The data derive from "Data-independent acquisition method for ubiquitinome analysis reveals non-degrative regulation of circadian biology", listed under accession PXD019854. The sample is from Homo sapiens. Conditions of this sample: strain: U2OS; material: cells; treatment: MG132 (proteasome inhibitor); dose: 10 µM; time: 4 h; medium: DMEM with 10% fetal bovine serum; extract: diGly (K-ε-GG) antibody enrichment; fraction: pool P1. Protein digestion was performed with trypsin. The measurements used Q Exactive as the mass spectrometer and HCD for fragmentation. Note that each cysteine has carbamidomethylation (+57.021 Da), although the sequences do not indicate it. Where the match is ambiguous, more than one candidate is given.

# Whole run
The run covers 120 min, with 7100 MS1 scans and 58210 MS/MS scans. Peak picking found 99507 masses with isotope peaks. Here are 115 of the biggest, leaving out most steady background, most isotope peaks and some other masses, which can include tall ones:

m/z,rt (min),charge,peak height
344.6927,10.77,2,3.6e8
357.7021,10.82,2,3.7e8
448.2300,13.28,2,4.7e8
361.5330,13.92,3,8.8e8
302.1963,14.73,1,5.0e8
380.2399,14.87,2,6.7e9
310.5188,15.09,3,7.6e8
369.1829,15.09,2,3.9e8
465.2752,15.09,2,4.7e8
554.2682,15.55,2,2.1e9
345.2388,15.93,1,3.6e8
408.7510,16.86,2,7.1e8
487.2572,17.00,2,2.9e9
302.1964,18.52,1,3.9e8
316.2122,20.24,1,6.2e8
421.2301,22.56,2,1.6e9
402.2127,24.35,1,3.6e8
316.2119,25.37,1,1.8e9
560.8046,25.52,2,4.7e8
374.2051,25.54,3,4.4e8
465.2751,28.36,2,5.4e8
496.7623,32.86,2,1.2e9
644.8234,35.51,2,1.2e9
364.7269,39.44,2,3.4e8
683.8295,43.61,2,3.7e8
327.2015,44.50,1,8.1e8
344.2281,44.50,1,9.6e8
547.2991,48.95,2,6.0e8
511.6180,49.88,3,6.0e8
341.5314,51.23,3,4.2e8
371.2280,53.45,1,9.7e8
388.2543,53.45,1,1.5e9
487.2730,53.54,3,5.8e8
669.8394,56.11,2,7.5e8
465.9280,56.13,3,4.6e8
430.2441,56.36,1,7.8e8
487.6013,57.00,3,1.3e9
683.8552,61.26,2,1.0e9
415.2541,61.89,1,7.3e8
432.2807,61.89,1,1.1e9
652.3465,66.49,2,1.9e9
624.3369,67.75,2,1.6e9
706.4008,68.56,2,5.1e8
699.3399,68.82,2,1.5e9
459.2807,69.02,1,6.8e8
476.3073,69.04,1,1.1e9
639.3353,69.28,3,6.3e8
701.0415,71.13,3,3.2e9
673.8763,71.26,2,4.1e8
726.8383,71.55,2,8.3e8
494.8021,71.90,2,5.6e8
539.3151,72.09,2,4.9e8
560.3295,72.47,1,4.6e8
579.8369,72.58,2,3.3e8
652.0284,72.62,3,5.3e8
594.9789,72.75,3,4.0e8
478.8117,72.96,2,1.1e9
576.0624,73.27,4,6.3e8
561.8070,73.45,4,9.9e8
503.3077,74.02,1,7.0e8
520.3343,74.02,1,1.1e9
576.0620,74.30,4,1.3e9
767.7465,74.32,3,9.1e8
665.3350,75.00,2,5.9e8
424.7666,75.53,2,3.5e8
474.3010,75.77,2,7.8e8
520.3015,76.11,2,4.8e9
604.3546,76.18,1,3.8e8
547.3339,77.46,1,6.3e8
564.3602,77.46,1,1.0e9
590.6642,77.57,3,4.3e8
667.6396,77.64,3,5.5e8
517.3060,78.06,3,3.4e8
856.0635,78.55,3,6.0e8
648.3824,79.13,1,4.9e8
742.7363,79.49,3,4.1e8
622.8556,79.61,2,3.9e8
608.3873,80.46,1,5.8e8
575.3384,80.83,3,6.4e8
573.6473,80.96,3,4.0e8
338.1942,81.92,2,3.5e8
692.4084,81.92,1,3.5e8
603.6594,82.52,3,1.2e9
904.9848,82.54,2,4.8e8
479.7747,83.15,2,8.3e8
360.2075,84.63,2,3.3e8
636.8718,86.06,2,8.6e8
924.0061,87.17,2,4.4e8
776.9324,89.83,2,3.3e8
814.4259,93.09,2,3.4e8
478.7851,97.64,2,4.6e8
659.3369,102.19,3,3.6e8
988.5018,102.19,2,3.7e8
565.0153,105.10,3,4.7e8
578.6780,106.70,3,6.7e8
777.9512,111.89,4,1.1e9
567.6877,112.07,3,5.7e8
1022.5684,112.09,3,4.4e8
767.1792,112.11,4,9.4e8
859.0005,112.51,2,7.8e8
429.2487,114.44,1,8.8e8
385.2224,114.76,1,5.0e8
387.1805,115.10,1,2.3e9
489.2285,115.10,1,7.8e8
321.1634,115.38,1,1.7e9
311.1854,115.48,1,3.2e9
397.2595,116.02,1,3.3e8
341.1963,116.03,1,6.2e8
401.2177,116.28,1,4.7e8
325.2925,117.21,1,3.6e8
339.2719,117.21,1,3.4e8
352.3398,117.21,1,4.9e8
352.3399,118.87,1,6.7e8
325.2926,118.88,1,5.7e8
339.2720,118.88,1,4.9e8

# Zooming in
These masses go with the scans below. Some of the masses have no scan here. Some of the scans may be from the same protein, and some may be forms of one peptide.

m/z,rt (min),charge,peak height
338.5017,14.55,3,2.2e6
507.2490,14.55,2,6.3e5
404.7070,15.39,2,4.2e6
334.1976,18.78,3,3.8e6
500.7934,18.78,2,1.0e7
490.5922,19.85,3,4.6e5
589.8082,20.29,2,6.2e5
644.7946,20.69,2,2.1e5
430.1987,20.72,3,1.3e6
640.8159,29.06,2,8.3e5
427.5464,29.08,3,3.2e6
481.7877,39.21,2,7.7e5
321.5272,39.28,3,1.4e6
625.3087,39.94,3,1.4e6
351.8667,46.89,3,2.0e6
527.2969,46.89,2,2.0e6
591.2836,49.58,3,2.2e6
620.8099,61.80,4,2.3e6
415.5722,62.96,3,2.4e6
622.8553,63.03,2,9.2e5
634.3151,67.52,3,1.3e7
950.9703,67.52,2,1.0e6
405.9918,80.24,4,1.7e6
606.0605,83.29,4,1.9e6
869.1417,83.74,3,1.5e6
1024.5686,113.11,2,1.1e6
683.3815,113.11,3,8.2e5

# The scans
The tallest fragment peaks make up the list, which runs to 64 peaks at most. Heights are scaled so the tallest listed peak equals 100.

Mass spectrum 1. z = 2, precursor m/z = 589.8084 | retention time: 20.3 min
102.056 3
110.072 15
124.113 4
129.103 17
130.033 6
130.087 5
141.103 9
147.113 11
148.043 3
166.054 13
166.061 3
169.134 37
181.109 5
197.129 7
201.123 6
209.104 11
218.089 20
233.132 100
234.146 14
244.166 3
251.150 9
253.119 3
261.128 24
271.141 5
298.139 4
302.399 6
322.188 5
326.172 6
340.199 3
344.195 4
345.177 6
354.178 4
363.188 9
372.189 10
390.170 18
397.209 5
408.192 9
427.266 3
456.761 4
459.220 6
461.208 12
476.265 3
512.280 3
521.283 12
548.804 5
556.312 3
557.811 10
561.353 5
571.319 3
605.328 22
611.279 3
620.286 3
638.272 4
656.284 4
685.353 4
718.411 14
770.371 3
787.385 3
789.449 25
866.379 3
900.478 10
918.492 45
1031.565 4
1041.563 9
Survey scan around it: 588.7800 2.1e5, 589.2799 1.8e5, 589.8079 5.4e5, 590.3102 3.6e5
Fragment assignments:
y1 +K 147.11
y2 +S 234.15
y3 +E 363.19
y4 +K(gg) 605.33
y5 +I 718.41
y6 +A 789.45
y7 +E 918.49
b2 +M(ox)I 261.13
b3 +E 390.17
b4 +A 461.21
y1-H2O 129.10
y1-NH3 130.09
y3-H2O 345.18
y7-H2O 900.48
b2-CH4SO 197.13
b3-CH4SO 326.17
b4-CH4SO 397.21
a2 233.13
prec-CH4SO²⁺ 557.81
internal-K(gg)E-CO 344.20
internal-K(gg)E-H2O 354.18
internal-K(gg)E 372.19
internal-AIK(gg) 427.27
internal-K(gg)ES 459.22
internal-EAIK(gg) 556.31
immonium E 102.06
Assignment: M(ox)IEAIK(gg)ESK
Probability correct: 0.99

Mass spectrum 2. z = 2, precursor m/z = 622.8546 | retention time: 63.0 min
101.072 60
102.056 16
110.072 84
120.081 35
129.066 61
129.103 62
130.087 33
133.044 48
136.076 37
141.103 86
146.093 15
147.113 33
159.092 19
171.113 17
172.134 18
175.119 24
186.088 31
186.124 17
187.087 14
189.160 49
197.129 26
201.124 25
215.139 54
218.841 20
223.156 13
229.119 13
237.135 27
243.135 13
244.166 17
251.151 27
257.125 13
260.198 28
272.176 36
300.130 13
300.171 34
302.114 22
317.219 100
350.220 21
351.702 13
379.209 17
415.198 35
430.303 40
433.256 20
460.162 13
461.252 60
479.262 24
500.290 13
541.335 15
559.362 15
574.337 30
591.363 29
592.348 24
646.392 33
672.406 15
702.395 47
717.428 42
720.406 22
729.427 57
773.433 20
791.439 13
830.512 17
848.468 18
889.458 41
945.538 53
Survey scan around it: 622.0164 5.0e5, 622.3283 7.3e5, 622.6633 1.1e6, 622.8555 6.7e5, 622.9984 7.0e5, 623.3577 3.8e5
Fragment assignments:
y1 +K 147.11
y2 +L 260.20
y4 +GK(gg) 559.36
y5 +S 646.39
y6 +A 717.43
y7 +L 830.51
y8 +D 945.54
b2 +IW 300.17
b3 +D 415.20
y1-H2O 129.10
y1-NH3 130.09
a2 272.18
immonium W 159.09
Assignment: IWDLASGK(gg)LK
Probability correct: 0.99

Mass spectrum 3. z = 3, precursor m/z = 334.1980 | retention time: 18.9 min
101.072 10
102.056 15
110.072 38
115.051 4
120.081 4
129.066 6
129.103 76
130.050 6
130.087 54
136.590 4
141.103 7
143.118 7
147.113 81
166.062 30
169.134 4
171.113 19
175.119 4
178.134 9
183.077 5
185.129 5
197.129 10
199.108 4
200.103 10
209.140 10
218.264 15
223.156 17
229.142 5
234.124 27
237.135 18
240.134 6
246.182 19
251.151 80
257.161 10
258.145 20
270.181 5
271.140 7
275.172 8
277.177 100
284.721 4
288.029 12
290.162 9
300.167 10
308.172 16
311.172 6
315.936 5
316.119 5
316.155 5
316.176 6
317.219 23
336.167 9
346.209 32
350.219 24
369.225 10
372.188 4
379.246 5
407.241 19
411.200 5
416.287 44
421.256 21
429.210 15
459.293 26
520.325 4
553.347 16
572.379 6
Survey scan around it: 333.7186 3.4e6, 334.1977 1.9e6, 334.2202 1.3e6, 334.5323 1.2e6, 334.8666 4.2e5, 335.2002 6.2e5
Fragment assignments:
y1 +K 147.11
y2 +Q 275.17
y3 +A 346.21
y4 +L 459.29
y5 +L 572.38
b2 +GK(gg) 300.17
b3 +E 429.21
y1-H2O 129.10
y1-NH3 130.09
y2-H2O 257.16
y2-NH3 258.15
b3-H2O 411.20
immonium Q 101.07
immonium E 102.06
Assignment: GK(gg)ELLAQK
Probability correct: 0.99

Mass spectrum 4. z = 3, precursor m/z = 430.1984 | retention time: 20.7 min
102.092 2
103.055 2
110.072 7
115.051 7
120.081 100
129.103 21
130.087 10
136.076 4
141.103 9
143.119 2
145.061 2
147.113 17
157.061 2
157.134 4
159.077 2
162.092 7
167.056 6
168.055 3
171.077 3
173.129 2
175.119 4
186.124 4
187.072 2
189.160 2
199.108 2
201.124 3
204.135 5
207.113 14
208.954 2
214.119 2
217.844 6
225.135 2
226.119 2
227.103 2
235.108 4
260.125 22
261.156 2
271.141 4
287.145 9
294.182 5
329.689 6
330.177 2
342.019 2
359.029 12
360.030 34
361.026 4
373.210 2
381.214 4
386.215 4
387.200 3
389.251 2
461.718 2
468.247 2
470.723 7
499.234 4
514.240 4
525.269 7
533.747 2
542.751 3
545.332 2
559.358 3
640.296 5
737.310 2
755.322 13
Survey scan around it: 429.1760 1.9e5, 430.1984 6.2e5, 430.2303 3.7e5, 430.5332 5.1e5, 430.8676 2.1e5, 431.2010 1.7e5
Fragment assignments:
y1 +K 147.11
y2 +F 294.18
y3 +S 381.21
y4 +S 468.25
y5 +G 525.27
y6 +D 640.30
y7 +D 755.32
y8²⁺ +K(gg) 499.23
b2 +FS 235.11
y1-H2O 129.10
y1-NH3 130.09
y7-H2O 737.31
a2 207.11
internal-SG 145.06
internal-SGK(gg) 387.20
immonium F 120.08
Assignment: FSGK(gg)DDGSSFK
Probability correct: 0.99

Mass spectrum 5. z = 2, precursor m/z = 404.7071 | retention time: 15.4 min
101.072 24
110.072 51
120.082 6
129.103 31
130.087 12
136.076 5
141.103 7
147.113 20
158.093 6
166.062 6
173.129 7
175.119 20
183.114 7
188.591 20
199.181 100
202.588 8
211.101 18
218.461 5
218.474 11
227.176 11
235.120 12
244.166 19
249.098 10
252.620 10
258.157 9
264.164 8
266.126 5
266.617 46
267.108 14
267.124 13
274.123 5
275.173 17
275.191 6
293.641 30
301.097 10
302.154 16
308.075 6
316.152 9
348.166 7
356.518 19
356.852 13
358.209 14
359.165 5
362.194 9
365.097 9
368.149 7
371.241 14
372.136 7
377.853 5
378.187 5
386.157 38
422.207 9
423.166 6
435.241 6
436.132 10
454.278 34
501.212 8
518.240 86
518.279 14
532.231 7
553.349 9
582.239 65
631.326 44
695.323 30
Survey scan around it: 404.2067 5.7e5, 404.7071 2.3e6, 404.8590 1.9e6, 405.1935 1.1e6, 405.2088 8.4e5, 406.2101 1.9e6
Fragment assignments:
y1 +K 147.11
y3 +GA 275.17
y4 +M(ox) 422.21
y5 +C 582.24
y6 +I 695.32
y6²⁺ 348.17
b2 +II 227.18
y1-H2O 129.10
y1-NH3 130.09
y4-CH4SO 358.21
y5-CH4SO 518.24
y6-CH4SO 631.33
a2 199.18
internal-CM(ox)G 365.10
internal-CM(ox)GA 436.13
Assignment: IICM(ox)GAK
Probability correct: 0.99

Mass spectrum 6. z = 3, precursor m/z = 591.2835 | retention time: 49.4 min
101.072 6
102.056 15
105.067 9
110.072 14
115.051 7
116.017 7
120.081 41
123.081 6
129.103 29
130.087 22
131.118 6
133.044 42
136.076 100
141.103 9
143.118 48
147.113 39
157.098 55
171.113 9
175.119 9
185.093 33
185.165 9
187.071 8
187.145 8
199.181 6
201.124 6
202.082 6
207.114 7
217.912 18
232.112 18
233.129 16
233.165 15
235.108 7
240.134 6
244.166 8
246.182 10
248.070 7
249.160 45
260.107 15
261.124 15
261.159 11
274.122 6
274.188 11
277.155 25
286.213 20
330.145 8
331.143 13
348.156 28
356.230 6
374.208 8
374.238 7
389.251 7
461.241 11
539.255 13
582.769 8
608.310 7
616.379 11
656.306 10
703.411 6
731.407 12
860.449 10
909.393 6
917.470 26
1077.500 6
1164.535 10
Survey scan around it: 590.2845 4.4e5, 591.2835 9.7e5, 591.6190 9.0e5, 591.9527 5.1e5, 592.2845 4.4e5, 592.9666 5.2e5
Fragment assignments:
y1 +K 147.11
y2 +V 246.18
y3 +Q 374.24
y4 +K(gg) 616.38
y5 +D 731.41
y6 +E 860.45
y7 +G 917.47
y8 +C 1077.50
y8²⁺ 539.26
y9 +S 1164.54
y9²⁺ 582.77
y10²⁺ +F 656.31
b2 +SP 185.09
b3 +Y 348.16
b4 +L 461.24
b5 +F 608.31
y1-H2O 129.10
y1-NH3 130.09
y3-H2O 356.23
b3-H2O 330.15
a2 157.10
internal-GE 187.07
internal-FS-CO 207.11
internal-PY-CO 233.13
internal-LF-CO 233.17
internal-FS 235.11
internal-SC 248.07
internal-YL-CO 249.16
internal-PY 261.12
internal-LF 261.16
internal-YL 277.16
internal-PYL 374.21
immonium Q 101.07
immonium E 102.06
immonium F 120.08
immonium C(cam) 133.04
immonium Y 136.08
Assignment: SPYLFSCGEDK(gg)QVK
Probability correct: 0.99

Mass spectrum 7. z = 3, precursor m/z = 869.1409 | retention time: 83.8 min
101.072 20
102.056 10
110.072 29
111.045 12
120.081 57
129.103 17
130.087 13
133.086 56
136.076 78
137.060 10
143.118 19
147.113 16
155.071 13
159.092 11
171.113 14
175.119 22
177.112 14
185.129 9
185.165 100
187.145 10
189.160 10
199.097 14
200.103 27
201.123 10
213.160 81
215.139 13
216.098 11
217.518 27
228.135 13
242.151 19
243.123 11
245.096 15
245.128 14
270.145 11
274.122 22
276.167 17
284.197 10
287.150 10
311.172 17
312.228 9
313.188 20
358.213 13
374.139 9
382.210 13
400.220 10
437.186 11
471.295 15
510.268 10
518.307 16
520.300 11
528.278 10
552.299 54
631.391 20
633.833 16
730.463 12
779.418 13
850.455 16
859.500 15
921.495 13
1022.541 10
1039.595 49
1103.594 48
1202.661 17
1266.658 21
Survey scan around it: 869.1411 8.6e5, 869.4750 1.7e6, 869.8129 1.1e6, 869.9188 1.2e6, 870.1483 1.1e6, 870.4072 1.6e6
Fragment assignments:
y1 +R 175.12
y2 +T 276.17
y3 +K(gg) 518.31
y4 +L 631.39
y5 +V 730.46
y6 +E 859.50
y8 +PM(ox) 1103.59
y8²⁺ 552.30
y9 +Y 1266.66
y9²⁺ 633.83
b2 +LV 213.16
b3 +A 284.20
y8-CH4SO 1039.60
y8-CH4SO²⁺ 520.30
y9-CH4SO 1202.66
a2 185.17
internal-AGA 200.10
internal-AGS 216.10
internal-VAG 228.14
internal-LAG 242.15
internal-IAQ 313.19
internal-PM(ox)E 374.14
internal-IAQS 400.22
immonium Q 101.07
immonium E 102.06
immonium Y 136.08
Assignment: LVAGSLAGAIAQSSIYPM(ox)EVLK(gg)TR
Probability correct: 0.90

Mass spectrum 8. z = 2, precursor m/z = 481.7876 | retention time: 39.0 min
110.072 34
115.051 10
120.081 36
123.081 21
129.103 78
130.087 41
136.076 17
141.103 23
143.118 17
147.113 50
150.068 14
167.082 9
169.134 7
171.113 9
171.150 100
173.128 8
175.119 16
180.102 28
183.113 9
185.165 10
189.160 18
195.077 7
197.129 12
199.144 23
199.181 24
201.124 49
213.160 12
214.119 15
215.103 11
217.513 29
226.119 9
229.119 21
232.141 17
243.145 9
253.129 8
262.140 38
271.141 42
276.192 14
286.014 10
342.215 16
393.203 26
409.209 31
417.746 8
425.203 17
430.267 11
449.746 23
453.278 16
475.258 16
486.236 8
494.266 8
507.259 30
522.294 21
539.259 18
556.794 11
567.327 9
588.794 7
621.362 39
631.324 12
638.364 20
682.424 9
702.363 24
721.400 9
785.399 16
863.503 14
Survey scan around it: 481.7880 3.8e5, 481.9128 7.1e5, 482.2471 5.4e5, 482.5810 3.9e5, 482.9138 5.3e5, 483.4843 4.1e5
Fragment assignments:
y1 +K 147.11
y2 +D 262.14
y3 +F 409.21
y4 +L 522.29
y5 +V 621.36
y6 +K(gg) 863.50
b2 +VK(gg) 342.22
y1-H2O 129.10
y1-NH3 130.09
internal-VLFD 475.26
immonium F 120.08
Assignment: VK(gg)VLFDK
Probability correct: 0.98

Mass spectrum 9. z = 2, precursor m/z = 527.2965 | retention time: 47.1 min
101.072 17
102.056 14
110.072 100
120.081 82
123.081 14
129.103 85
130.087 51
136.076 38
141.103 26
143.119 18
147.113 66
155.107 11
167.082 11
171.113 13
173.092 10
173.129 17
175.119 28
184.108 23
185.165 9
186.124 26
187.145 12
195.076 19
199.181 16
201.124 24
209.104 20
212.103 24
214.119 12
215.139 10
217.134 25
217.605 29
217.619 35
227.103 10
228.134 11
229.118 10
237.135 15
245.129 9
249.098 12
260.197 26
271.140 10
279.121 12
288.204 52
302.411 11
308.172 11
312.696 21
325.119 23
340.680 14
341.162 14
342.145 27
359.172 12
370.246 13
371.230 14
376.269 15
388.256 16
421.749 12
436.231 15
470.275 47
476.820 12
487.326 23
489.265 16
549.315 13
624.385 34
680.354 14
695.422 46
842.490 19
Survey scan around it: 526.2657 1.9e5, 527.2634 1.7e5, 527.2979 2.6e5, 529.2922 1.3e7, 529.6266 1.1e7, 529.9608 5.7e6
Fragment assignments:
y1 +K 147.11
y2 +L 260.20
y3 +Q 388.26
y4 +V 487.33
y5 +H 624.39
y5²⁺ 312.70
y6 +A 695.42
y7 +F 842.49
y7²⁺ 421.75
y8²⁺ +P 470.28
b2 +NP 212.10
b3 +F 359.17
y1-H2O 129.10
y1-NH3 130.09
y3-H2O 370.25
y3-NH3 371.23
b2-NH3 195.08
b3-H2O 341.16
b3-NH3 342.15
a2 184.11
internal-AH 209.10
internal-PF-CO 217.13
internal-VQ 228.13
internal-HV 237.14
internal-PF 245.13
internal-AHV 308.17
internal-AHVQ 436.23
internal-PFAHVQ 680.35
immonium Q 101.07
immonium H 110.07
immonium F 120.08
Assignment: NPFAHVQLK
Probability correct: 0.99

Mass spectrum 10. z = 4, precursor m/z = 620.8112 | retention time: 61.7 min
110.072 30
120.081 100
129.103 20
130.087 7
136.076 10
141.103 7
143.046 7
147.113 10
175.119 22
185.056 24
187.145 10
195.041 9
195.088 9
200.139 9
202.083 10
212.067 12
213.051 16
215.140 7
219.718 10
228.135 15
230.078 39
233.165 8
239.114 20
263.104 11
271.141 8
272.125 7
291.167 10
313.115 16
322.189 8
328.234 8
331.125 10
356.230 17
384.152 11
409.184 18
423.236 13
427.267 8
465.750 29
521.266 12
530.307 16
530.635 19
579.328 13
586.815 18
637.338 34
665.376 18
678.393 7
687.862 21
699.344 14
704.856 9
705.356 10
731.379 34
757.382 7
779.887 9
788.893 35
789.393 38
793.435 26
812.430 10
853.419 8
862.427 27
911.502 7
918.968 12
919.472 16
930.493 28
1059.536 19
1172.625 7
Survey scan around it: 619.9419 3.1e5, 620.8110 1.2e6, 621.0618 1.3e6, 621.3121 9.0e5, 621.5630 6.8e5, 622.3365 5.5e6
Fragment assignments:
y1 +R 175.12
y2 +F 322.19
y3 +T 423.24
y4 +K(gg) 665.38
y5 +Q 793.44
y6 +H 930.49
y6²⁺ 465.75
y7 +E 1059.54
y8 +L 1172.63
y8²⁺ 586.82
y9²⁺ +T 637.34
y10²⁺ +T 687.86
y11²⁺ +S 731.38
y12²⁺ +D 788.89
y13²⁺ +F 862.43
y14²⁺ +L 918.97
b2 +DN 230.08
b3 +T 331.13
b6 +AK(gg)L 757.38
y7-H2O²⁺ 521.27
y12-H2O²⁺ 779.89
y13-H2O²⁺ 853.42
b2-H2O 212.07
b2-NH3 213.05
b3-H2O 313.12
b4-H2O 384.15
a2 202.08
internal-TL-CO 187.15
internal-TL 215.14
internal-FD 263.10
internal-K(gg)L-CO 328.23
internal-K(gg)L 356.23
internal-AK(gg)L 427.27
immonium H 110.07
immonium F 120.08
y12²⁺ 13C 789.39
y14²⁺ 13C 919.47
Assignment: DNTAK(gg)LFDSTTLEHQK(gg)TFR
Probability correct: 0.90

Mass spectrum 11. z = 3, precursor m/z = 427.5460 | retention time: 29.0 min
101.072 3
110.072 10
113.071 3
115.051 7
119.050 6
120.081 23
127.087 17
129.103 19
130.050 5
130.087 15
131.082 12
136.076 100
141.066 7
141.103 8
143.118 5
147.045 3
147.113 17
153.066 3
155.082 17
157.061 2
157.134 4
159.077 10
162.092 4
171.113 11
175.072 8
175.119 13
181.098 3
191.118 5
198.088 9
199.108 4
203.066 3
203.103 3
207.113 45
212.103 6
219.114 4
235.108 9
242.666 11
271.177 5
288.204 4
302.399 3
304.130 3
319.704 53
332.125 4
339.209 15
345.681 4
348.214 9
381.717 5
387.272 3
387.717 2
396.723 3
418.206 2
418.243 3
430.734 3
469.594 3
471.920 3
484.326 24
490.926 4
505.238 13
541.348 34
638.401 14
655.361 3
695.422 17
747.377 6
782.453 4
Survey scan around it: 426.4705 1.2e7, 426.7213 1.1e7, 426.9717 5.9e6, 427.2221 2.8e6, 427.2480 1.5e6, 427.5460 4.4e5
Fragment assignments:
y1 +R 175.12
y3 +NE 418.21
y4 +S 505.24
y5 +K(gg) 747.38
y6²⁺ +L 430.73
b2 +DS 203.07
b3-H2O 332.13
a2 175.07
immonium F 120.08
Assignment: DSFALK(gg)SNER
Probability correct: 0.90

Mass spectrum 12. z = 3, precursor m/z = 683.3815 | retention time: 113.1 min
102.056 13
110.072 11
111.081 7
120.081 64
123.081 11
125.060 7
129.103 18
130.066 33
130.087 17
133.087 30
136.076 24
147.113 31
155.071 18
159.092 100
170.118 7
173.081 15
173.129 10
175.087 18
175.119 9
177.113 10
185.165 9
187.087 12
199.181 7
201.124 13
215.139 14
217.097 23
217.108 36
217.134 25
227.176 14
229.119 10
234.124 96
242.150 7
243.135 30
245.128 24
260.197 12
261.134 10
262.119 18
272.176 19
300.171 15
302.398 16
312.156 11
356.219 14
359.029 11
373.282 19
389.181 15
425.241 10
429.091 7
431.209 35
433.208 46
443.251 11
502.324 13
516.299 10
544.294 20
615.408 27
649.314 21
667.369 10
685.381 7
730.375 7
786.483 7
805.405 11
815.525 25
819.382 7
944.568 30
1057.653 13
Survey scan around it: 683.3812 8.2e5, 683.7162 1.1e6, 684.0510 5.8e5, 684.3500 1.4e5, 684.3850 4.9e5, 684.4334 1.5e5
Fragment assignments:
y1 +K 147.11
y2 +I 260.20
y3 +L 373.28
y4 +E 502.32
y5 +L 615.41
y7 +SI 815.53
y8 +E 944.57
y9 +I 1057.65
b2 +NF 262.12
b6 805.41
y1-H2O 129.10
y1-NH3 130.09
a2 234.12
internal-ILE 356.22
internal-PFW 431.21
internal-IESI 443.25
internal-PFWL 544.29
internal-PFWLW 730.38
immonium E 102.06
immonium F 120.08
immonium W 159.09
Assignment: NFPFWLWIESILELIK
Probability correct: 0.99

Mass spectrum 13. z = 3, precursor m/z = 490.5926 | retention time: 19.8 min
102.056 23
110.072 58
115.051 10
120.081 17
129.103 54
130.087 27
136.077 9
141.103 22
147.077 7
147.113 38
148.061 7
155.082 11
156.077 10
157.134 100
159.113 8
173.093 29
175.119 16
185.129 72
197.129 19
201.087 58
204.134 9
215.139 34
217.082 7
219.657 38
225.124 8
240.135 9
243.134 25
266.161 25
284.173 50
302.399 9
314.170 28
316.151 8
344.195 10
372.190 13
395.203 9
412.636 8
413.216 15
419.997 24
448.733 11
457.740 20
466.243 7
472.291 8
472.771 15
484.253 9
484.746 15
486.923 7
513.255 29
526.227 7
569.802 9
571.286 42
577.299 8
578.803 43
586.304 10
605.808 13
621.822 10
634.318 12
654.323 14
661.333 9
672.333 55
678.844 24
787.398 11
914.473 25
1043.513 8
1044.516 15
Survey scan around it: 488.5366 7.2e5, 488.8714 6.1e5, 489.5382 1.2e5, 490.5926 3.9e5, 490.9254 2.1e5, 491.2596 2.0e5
Fragment assignments:
y1 +K 147.11
y2 +H 284.17
y3 +E 413.22
y4 +A 484.25
y5 +S 571.29
y6 +T 672.33
y7 +K(gg) 914.47
y7²⁺ 457.74
y8 +E 1043.51
y9²⁺ +L 578.80
y11²⁺ +AE 678.84
b2 +IA 185.13
b3 +E 314.17
y1-H2O 129.10
y1-NH3 130.09
y2-H2O 266.16
y3-H2O 395.20
y4-H2O 466.24
y6-H2O 654.32
y7-H2O²⁺ 448.73
y8-H2O²⁺ 513.26
y9-H2O²⁺ 569.80
y10-H2O²⁺ 634.32
a2 157.13
internal-AE-CO 173.09
internal-AE 201.09
internal-EL-CO 215.14
internal-EL-H2O 225.12
internal-EL 243.13
internal-K(gg)T 344.20
internal-EK(gg) 372.19
immonium E 102.06
immonium H 110.07
Assignment: IAELEK(gg)TSAEHK
Probability correct: 0.99

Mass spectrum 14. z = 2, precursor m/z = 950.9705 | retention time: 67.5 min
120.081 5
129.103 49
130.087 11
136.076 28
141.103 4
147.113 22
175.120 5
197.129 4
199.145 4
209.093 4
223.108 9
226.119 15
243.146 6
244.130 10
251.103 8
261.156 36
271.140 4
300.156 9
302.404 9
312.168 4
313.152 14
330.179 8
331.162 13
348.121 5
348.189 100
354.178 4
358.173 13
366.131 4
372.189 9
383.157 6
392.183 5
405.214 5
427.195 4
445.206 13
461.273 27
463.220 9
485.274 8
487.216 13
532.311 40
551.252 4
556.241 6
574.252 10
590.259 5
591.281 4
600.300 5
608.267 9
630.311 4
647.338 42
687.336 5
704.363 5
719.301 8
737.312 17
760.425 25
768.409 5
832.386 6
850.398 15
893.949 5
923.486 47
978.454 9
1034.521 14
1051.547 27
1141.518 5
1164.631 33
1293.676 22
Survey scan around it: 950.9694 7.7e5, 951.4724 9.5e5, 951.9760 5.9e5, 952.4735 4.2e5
Fragment assignments:
y1 +K 147.11
y2 +N 261.16
y3 +S 348.19
y4 +I 461.27
y5 +A 532.31
y6 +D 647.34
y7 +I 760.43
y8 +Y 923.49
y9 +Q 1051.55
y10 +L 1164.63
y11 +E 1293.68
y12²⁺ +K(gg) 768.41
b2 +YS 251.10
b3 +D 366.13
b4 +K(gg) 608.27
b5 +E 737.31
b6 +L 850.40
b7 +Q 978.45
b8 +Y 1141.52
y1-H2O 129.10
y1-NH3 130.09
y2-H2O 243.15
y2-NH3 244.13
y3-H2O 330.18
y3-NH3 331.16
y6-NH3 630.31
y9-NH3 1034.52
b3-H2O 348.12
b4-H2O 590.26
b5-H2O 719.30
b6-H2O 832.39
a2 223.11
internal-IDA 300.16
internal-K(gg)E-H2O 354.18
internal-DK(gg) 358.17
internal-K(gg)E 372.19
internal-YID 392.18
internal-LQY 405.21
internal-SDK(gg)-H2O 427.20
internal-SDK(gg) 445.21
internal-YIDA 463.22
internal-K(gg)EL 485.27
internal-DK(gg)E 487.22
internal-SDK(gg)E 574.25
internal-DK(gg)EL 600.30
immonium Y 136.08
Assignment: YSDK(gg)ELQYIDAISNK
Probability correct: 0.99

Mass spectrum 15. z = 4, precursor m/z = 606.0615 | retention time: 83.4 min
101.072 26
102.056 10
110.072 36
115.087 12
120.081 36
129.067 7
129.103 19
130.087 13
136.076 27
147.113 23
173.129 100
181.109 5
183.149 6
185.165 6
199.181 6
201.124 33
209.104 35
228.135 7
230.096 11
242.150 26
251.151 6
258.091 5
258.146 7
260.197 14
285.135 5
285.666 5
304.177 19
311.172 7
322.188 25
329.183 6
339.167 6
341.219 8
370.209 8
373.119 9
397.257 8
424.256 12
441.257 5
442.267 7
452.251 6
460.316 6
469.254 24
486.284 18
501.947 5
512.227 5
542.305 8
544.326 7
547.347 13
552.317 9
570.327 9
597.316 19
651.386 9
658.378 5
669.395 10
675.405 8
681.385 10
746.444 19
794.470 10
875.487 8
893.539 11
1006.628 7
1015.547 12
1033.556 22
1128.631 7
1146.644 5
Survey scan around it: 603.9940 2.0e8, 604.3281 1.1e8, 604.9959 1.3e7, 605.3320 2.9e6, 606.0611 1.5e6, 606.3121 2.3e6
Fragment assignments:
y1 +K 147.11
y2 +L 260.20
y3 +H 397.26
y4 +F 544.33
y5 +H 681.39
y6 +L 794.47
y7 +V 893.54
y8 +I 1006.63
b2 +HA 209.10
b3 +L 322.19
b4 +F 469.25
b5 +Q 597.32
y1-H2O 129.10
y1-NH3 130.09
b3-H2O 304.18
a2 181.11
internal-PCD 373.12
immonium Q 101.07
immonium E 102.06
immonium H 110.07
immonium F 120.08
Assignment: HALFQPCDGEM(ox)IIVLHFHLK
Probability correct: 0.99

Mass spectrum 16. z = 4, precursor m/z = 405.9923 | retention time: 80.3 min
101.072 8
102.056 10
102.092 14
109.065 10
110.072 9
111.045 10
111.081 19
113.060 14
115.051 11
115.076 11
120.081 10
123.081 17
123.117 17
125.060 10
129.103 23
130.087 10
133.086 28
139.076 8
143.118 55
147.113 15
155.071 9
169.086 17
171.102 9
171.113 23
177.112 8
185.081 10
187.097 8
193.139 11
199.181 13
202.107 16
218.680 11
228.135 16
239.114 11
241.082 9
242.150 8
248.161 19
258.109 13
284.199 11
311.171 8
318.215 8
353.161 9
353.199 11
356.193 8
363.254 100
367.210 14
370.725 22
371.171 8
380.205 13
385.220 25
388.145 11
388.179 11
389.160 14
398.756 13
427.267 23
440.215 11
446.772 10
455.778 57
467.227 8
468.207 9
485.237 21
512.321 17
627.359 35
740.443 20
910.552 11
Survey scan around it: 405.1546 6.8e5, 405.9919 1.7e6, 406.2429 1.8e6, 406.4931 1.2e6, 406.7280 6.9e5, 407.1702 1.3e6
Fragment assignments:
y1 +K 147.11
y2 +T 248.16
y3 +H 385.22
y4 +K(gg) 627.36
y5 +I 740.44
y5²⁺ 370.73
y6²⁺ +L 427.27
y7 +G 910.55
y7²⁺ 455.78
y8²⁺ +I 512.32
b2 +GG 115.05
b3 +I 228.14
b4 +Q 356.19
b5 +E 485.24
y1-H2O 129.10
y1-NH3 130.09
y3-H2O 367.21
y7-H2O²⁺ 446.77
b5-H2O 467.23
b5-NH3 468.21
internal-LIG 284.20
immonium Q 101.07
immonium E 102.06
immonium H 110.07
Assignment: GGIQELIGLIK(gg)HTK
Probability correct: 0.99

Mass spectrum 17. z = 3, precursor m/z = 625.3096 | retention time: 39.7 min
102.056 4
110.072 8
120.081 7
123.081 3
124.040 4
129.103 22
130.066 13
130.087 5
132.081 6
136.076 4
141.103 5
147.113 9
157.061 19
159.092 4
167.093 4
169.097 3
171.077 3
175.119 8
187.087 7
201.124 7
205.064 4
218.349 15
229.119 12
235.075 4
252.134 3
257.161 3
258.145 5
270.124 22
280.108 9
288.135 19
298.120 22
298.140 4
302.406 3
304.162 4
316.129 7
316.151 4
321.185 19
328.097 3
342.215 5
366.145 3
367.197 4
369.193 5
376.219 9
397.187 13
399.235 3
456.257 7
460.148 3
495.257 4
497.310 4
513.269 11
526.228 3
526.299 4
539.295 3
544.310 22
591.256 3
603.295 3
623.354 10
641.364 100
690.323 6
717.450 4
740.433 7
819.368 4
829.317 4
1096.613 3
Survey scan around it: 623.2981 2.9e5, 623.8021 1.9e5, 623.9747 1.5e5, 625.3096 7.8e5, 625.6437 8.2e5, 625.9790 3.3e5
Fragment assignments:
y1 +K 147.11
y3 +TQ 376.22
y5 +PA 544.31
y6 +P 641.36
y6²⁺ 321.19
y7 +V 740.43
y10 +GGK(gg) 1096.61
b2 +EW 316.13
y1-H2O 129.10
y1-NH3 130.09
y2-H2O 257.16
y2-NH3 258.15
y5-H2O 526.30
y6-H2O 623.35
b2-H2O 298.12
b3-H2O 397.19
b4-H2O 526.23
a1 102.06
a2 288.14
internal-PA-CO 141.10
internal-PA 169.10
internal-VE-CO 201.12
internal-M(ox)G 205.06
internal-VE 229.12
internal-SM(ox) 235.08
internal-VES-H2O 298.14
internal-VES 316.15
internal-K(gg)V 342.22
internal-PPAT 367.20
internal-GK(gg)V 399.24
internal-GGK(gg)V 456.26
internal-PPATQ 495.26
immonium W 159.09
Assignment: EWVESM(ox)GGK(gg)VPPATQK
Probability correct: 0.90

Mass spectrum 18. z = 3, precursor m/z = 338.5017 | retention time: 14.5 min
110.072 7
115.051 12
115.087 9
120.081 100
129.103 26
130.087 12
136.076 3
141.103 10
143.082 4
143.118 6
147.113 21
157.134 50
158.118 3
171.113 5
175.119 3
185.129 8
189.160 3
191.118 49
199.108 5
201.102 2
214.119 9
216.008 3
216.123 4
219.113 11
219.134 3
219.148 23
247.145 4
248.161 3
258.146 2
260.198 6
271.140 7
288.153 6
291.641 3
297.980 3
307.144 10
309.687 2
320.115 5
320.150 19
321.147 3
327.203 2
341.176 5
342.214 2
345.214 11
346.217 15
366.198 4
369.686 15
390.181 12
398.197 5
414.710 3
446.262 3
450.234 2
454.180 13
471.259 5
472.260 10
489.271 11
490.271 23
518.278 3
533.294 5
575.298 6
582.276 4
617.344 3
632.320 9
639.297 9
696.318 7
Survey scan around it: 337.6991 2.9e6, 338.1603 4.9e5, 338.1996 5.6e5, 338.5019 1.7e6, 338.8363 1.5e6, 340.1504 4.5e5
Fragment assignments:
y1 +K 147.11
y2 +C 307.14
y3 +M(ox) 454.18
y4 +K(gg) 696.32
y5²⁺ +V 398.20
b2 +AF 219.11
y1-H2O 129.10
y1-NH3 130.09
y3-CH4SO 390.18
y4-CH4SO 632.32
y5-CH4SO²⁺ 366.20
b2-H2O 201.10
a2 191.12
immonium F 120.08
Assignment: AFVK(gg)M(ox)CK
Probability correct: 0.99

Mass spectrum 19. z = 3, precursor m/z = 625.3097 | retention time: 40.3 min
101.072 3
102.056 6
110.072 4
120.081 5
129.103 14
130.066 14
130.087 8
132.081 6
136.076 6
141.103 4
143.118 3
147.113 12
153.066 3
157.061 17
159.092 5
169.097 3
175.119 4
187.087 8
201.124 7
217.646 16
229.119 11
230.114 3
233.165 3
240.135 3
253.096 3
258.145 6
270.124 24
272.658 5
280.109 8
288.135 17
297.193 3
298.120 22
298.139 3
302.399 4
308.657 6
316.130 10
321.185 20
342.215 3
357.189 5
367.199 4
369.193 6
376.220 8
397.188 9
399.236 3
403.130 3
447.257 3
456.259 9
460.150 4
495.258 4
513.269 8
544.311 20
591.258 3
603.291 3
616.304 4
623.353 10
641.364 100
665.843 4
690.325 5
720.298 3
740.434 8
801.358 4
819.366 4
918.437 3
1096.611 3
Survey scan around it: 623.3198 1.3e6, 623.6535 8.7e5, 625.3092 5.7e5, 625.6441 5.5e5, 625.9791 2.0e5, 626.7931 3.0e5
Same precursor as scan 17. Shared peaks include scan 17's b2, y1, y3, y5, y6, y6²⁺, y7 and y10.
Fragment assignments:
y1 +K 147.11
y3 +TQ 376.22
y4 +A 447.26
y5 +P 544.31
y5²⁺ 272.66
y6 +P 641.36
y6²⁺ 321.19
y7 +V 740.43
y10 +GGK(gg) 1096.61
y12²⁺ +SM(ox) 665.84
b2 +EW 316.13
y1-H2O 129.10
y1-NH3 130.09
y2-NH3 258.15
y6-H2O 623.35
b2-H2O 298.12
b3-H2O 397.19
a1 102.06
a2 288.14
internal-PA-CO 141.10
internal-PA 169.10
internal-VE-CO 201.12
internal-VE 229.12
internal-TQ 230.11
internal-K(gg)V 342.22
internal-GGK(gg) 357.19
internal-PPAT 367.20
internal-GK(gg)V 399.24
internal-GGK(gg)V 456.26
internal-PPATQ 495.26
immonium Q 101.07
immonium W 159.09
Assignment: EWVESM(ox)GGK(gg)VPPATQK
Probability correct: 0.99

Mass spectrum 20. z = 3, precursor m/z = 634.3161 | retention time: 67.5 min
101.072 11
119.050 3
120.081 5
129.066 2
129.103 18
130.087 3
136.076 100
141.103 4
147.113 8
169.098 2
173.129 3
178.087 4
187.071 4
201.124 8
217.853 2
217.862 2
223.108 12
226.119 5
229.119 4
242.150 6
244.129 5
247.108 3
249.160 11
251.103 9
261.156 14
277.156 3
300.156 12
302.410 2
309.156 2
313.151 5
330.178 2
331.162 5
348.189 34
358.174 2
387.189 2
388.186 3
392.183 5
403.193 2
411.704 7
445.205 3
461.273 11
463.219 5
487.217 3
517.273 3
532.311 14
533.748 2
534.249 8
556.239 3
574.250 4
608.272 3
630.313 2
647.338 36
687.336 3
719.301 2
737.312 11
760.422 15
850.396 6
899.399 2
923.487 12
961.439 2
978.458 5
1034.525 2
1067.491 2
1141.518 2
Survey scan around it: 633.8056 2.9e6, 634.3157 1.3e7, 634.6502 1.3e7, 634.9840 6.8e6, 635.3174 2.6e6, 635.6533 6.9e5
Same neutral mass as scan 14, at another charge and at about the same time. Shared peaks include that scan's y1, y2, y3, y4, y5, y6, y7 and y8.
Fragment assignments:
y1 +K 147.11
y2 +N 261.16
y3 +S 348.19
y4 +I 461.27
y5 +A 532.31
y6 +D 647.34
y7 +I 760.42
y8 +Y 923.49
b2 +YS 251.10
b4 +DK(gg) 608.27
b5 +E 737.31
b6 +L 850.40
b7 +Q 978.46
b8 +Y 1141.52
y1-H2O 129.10
y1-NH3 130.09
y2-NH3 244.13
y3-H2O 330.18
y3-NH3 331.16
y6-NH3 630.31
y9-NH3 1034.53
y9-H2O²⁺ 517.27
b5-H2O 719.30
a2 223.11
internal-IS-CO 173.13
internal-DA 187.07
internal-IS 201.12
internal-ID 229.12
internal-LQ 242.15
internal-YI-CO 249.16
internal-YI 277.16
internal-IDA 300.16
internal-DK(gg) 358.17
internal-DAIS 387.19
internal-YID 392.18
internal-SDK(gg) 445.21
internal-YIDA 463.22
internal-DK(gg)E 487.22
internal-SDK(gg)E 574.25
immonium Q 101.07
immonium Y 136.08
Assignment: YSDK(gg)ELQYIDAISNK
Probability correct: 0.99

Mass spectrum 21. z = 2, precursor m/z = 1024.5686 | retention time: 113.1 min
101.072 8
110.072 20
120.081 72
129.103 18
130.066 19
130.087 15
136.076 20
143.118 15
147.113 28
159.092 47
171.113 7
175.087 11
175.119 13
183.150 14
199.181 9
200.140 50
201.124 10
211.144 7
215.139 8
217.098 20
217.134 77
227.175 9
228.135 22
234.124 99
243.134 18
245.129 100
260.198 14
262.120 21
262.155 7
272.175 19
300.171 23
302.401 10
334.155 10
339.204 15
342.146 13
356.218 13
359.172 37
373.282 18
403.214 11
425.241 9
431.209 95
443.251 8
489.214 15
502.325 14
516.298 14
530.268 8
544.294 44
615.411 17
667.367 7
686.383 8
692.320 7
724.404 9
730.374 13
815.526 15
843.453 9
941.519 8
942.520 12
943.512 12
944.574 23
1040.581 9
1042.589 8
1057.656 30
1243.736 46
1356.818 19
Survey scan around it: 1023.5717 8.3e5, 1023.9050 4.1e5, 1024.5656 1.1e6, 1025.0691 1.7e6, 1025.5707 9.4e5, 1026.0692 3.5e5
The same neutral mass as scan 12, in a different charge state and at about the same time. Recurring here: that scan's y1, y2, y3, y4, y5, y7, y8 and y9.
Fragment assignments:
y1 +K 147.11
y2 +I 260.20
y3 +L 373.28
y4 +E 502.33
y5 +L 615.41
y7 +SI 815.53
y8 +E 944.57
y9 +I 1057.66
y10 +W 1243.74
y11 +L 1356.82
b2 +NF 262.12
b3 +P 359.17
b5 +FW 692.32
y1-H2O 129.10
y1-NH3 130.09
b3-NH3 342.15
b4-NH3 489.21
a2 234.12
internal-ILE 356.22
internal-PFW 431.21
internal-IESI 443.25
internal-PFWL 544.29
internal-PFWLW 730.37
internal-PFWLWI 843.45
immonium F 120.08
immonium W 159.09
Assignment: NFPFWLWIESILELIK
Probability correct: 0.99

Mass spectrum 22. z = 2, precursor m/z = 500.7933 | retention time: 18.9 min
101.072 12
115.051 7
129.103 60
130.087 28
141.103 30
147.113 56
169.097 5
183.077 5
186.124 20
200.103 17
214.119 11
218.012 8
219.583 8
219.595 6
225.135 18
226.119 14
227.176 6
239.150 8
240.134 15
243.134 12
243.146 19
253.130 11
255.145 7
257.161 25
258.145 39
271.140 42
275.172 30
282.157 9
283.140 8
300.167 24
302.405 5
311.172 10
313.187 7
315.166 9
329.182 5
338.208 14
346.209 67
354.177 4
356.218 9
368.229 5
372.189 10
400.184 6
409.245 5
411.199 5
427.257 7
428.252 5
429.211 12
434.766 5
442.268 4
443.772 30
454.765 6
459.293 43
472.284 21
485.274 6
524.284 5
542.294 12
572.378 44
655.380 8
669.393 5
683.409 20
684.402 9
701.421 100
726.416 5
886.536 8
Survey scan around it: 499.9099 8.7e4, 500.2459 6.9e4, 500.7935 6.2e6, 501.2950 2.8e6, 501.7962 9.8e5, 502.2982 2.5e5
Same neutral mass as scan 3, at another charge and at about the same time. The peaks in common include scan 3's b2, b3, y1, y2, y3, y4 and y5.
Fragment assignments:
y1 +K 147.11
y2 +Q 275.17
y3 +A 346.21
y4 +L 459.29
y5 +L 572.38
y6 +E 701.42
y7²⁺ +K(gg) 472.28
b2 +GK(gg) 300.17
b3 +E 429.21
b4 +L 542.29
b5 +L 655.38
b6 +A 726.42
y1-H2O 129.10
y1-NH3 130.09
y2-H2O 257.16
y2-NH3 258.15
y3-NH3 329.18
y4-NH3 442.27
y6-H2O 683.41
b2-H2O 282.16
b2-NH3 283.14
b3-H2O 411.20
b4-H2O 524.28
internal-AQ 200.10
internal-LL 227.18
internal-EL 243.13
internal-LAQ 313.19
internal-ELL-H2O 338.21
internal-K(gg)E-H2O 354.18
internal-ELL 356.22
internal-K(gg)E 372.19
internal-ELLA 427.26
internal-K(gg)EL 485.27
immonium Q 101.07
Assignment: GK(gg)ELLAQK
Probability correct: 0.99

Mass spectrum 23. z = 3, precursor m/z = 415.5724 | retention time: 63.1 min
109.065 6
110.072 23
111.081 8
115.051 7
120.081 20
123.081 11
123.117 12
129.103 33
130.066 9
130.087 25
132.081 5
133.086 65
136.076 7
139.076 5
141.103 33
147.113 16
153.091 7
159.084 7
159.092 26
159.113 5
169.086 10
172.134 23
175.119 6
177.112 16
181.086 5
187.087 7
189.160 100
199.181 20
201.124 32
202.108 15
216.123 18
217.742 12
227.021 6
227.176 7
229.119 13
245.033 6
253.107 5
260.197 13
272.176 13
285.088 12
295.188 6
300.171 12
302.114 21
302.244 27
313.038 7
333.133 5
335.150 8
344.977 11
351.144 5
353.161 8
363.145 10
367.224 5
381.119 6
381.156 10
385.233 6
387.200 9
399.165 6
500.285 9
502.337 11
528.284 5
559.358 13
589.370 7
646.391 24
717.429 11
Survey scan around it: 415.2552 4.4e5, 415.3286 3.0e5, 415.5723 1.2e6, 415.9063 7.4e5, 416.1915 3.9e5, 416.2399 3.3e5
The same neutral mass as scan 2, in a different charge state and at about the same time. The peaks in common include scan 2's b2, y1, y2, y4, y5 and y6.
Fragment assignments:
y1 +K 147.11
y2 +L 260.20
y3 +K(gg) 502.34
y4 +G 559.36
y5 +S 646.39
y6 +A 717.43
b2 +IW 300.17
b4 +DL 528.28
y1-H2O 129.10
y1-NH3 130.09
a2 272.18
a3 387.20
a4 500.29
immonium W 159.09
Assignment: IWDLASGK(gg)LK
Probability correct: 0.99

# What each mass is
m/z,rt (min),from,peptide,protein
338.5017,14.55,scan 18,AFVK(gg)M(ox)CK,ST13P5 (or a close relative)
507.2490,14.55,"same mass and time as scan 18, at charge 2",AFVK(gg)M(ox)CK,ST13P5 (or a close relative)
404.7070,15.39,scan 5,IICM(ox)GAK,GGCT
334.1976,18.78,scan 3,GK(gg)ELLAQK,BAIAP2
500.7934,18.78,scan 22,GK(gg)ELLAQK,BAIAP2
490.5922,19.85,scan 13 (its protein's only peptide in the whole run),IAELEK(gg)TSAEHK,RNF41 (rests on one peptide)
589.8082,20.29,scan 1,M(ox)IEAIK(gg)ESK,SUPT16H
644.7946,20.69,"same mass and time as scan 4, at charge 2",FSGK(gg)DDGSSFK,RFC1
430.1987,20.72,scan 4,FSGK(gg)DDGSSFK,RFC1
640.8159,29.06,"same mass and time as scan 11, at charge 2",DSFALK(gg)SNER,KIF20A
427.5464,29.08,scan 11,DSFALK(gg)SNER,KIF20A
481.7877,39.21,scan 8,VK(gg)VLFDK,STAT1
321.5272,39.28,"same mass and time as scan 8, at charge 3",VK(gg)VLFDK,STAT1
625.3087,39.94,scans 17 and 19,EWVESM(ox)GGK(gg)VPPATQK,ST13P5 (or a close relative)
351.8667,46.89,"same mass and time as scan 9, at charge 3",NPFAHVQLK,BAIAP2
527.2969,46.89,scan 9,NPFAHVQLK,BAIAP2
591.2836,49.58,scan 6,SPYLFSCGEDK(gg)QVK,PLRG1
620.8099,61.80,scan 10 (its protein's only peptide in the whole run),DNTAK(gg)LFDSTTLEHQK(gg)TFR,EIF3I (rests on one peptide)
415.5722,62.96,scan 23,IWDLASGK(gg)LK,PLRG1
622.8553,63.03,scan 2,IWDLASGK(gg)LK,PLRG1
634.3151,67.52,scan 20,YSDK(gg)ELQYIDAISNK,BAIAP2
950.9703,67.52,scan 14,YSDK(gg)ELQYIDAISNK,BAIAP2
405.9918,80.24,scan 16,GGIQELIGLIK(gg)HTK,RFC1
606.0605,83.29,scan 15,HALFQPCDGEM(ox)IIVLHFHLK,SUPT16H
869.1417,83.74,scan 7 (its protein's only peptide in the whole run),LVAGSLAGAIAQSSIYPM(ox)EVLK(gg)TR,SLC25A25 (rests on one peptide)
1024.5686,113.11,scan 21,NFPFWLWIESILELIK,STAT1
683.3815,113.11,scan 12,NFPFWLWIESILELIK,STAT1

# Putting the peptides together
- Scans 1 and 15: 2 peptides of FACT complex subunit SPT16 (SUPT16H, Q9Y5B9). These scans cover residues 121-129 and 706-725 of its 1047 residues.
- Scans 2, 6 and 23: 2 peptides of Pleiotropic regulator 1 (PLRG1, O43660). These scans cover residues 230-239 and 258-271 of its 514 residues.
- Scans 3, 9, 14, 20 and 22: 3 peptides of BAR/IMD domain-containing adapter protein 2 (BAIAP2, Q9UQB8). These scans cover residues 157-171, 215-222 and 513-521 of its 552 residues.
- Scans 4 and 16: 2 peptides of Replication factor C subunit 1 (RFC1, P35251). These scans cover residues 635-645 and 732-745 of its 1148 residues.
- Scans 8, 12 and 21: 2 peptides of Signal transducer and activator of transcription 1-alpha/beta (STAT1, P42224). These scans cover residues 360-366 and 551-566 of its 750 residues.
- Scans 17, 18 and 19: 2 peptides of Putative protein FAM10A5 (ST13P5, Q8NFI4). These scans cover residues 11-17 and 33-48 of its 369 residues. Each could also come from a close relative.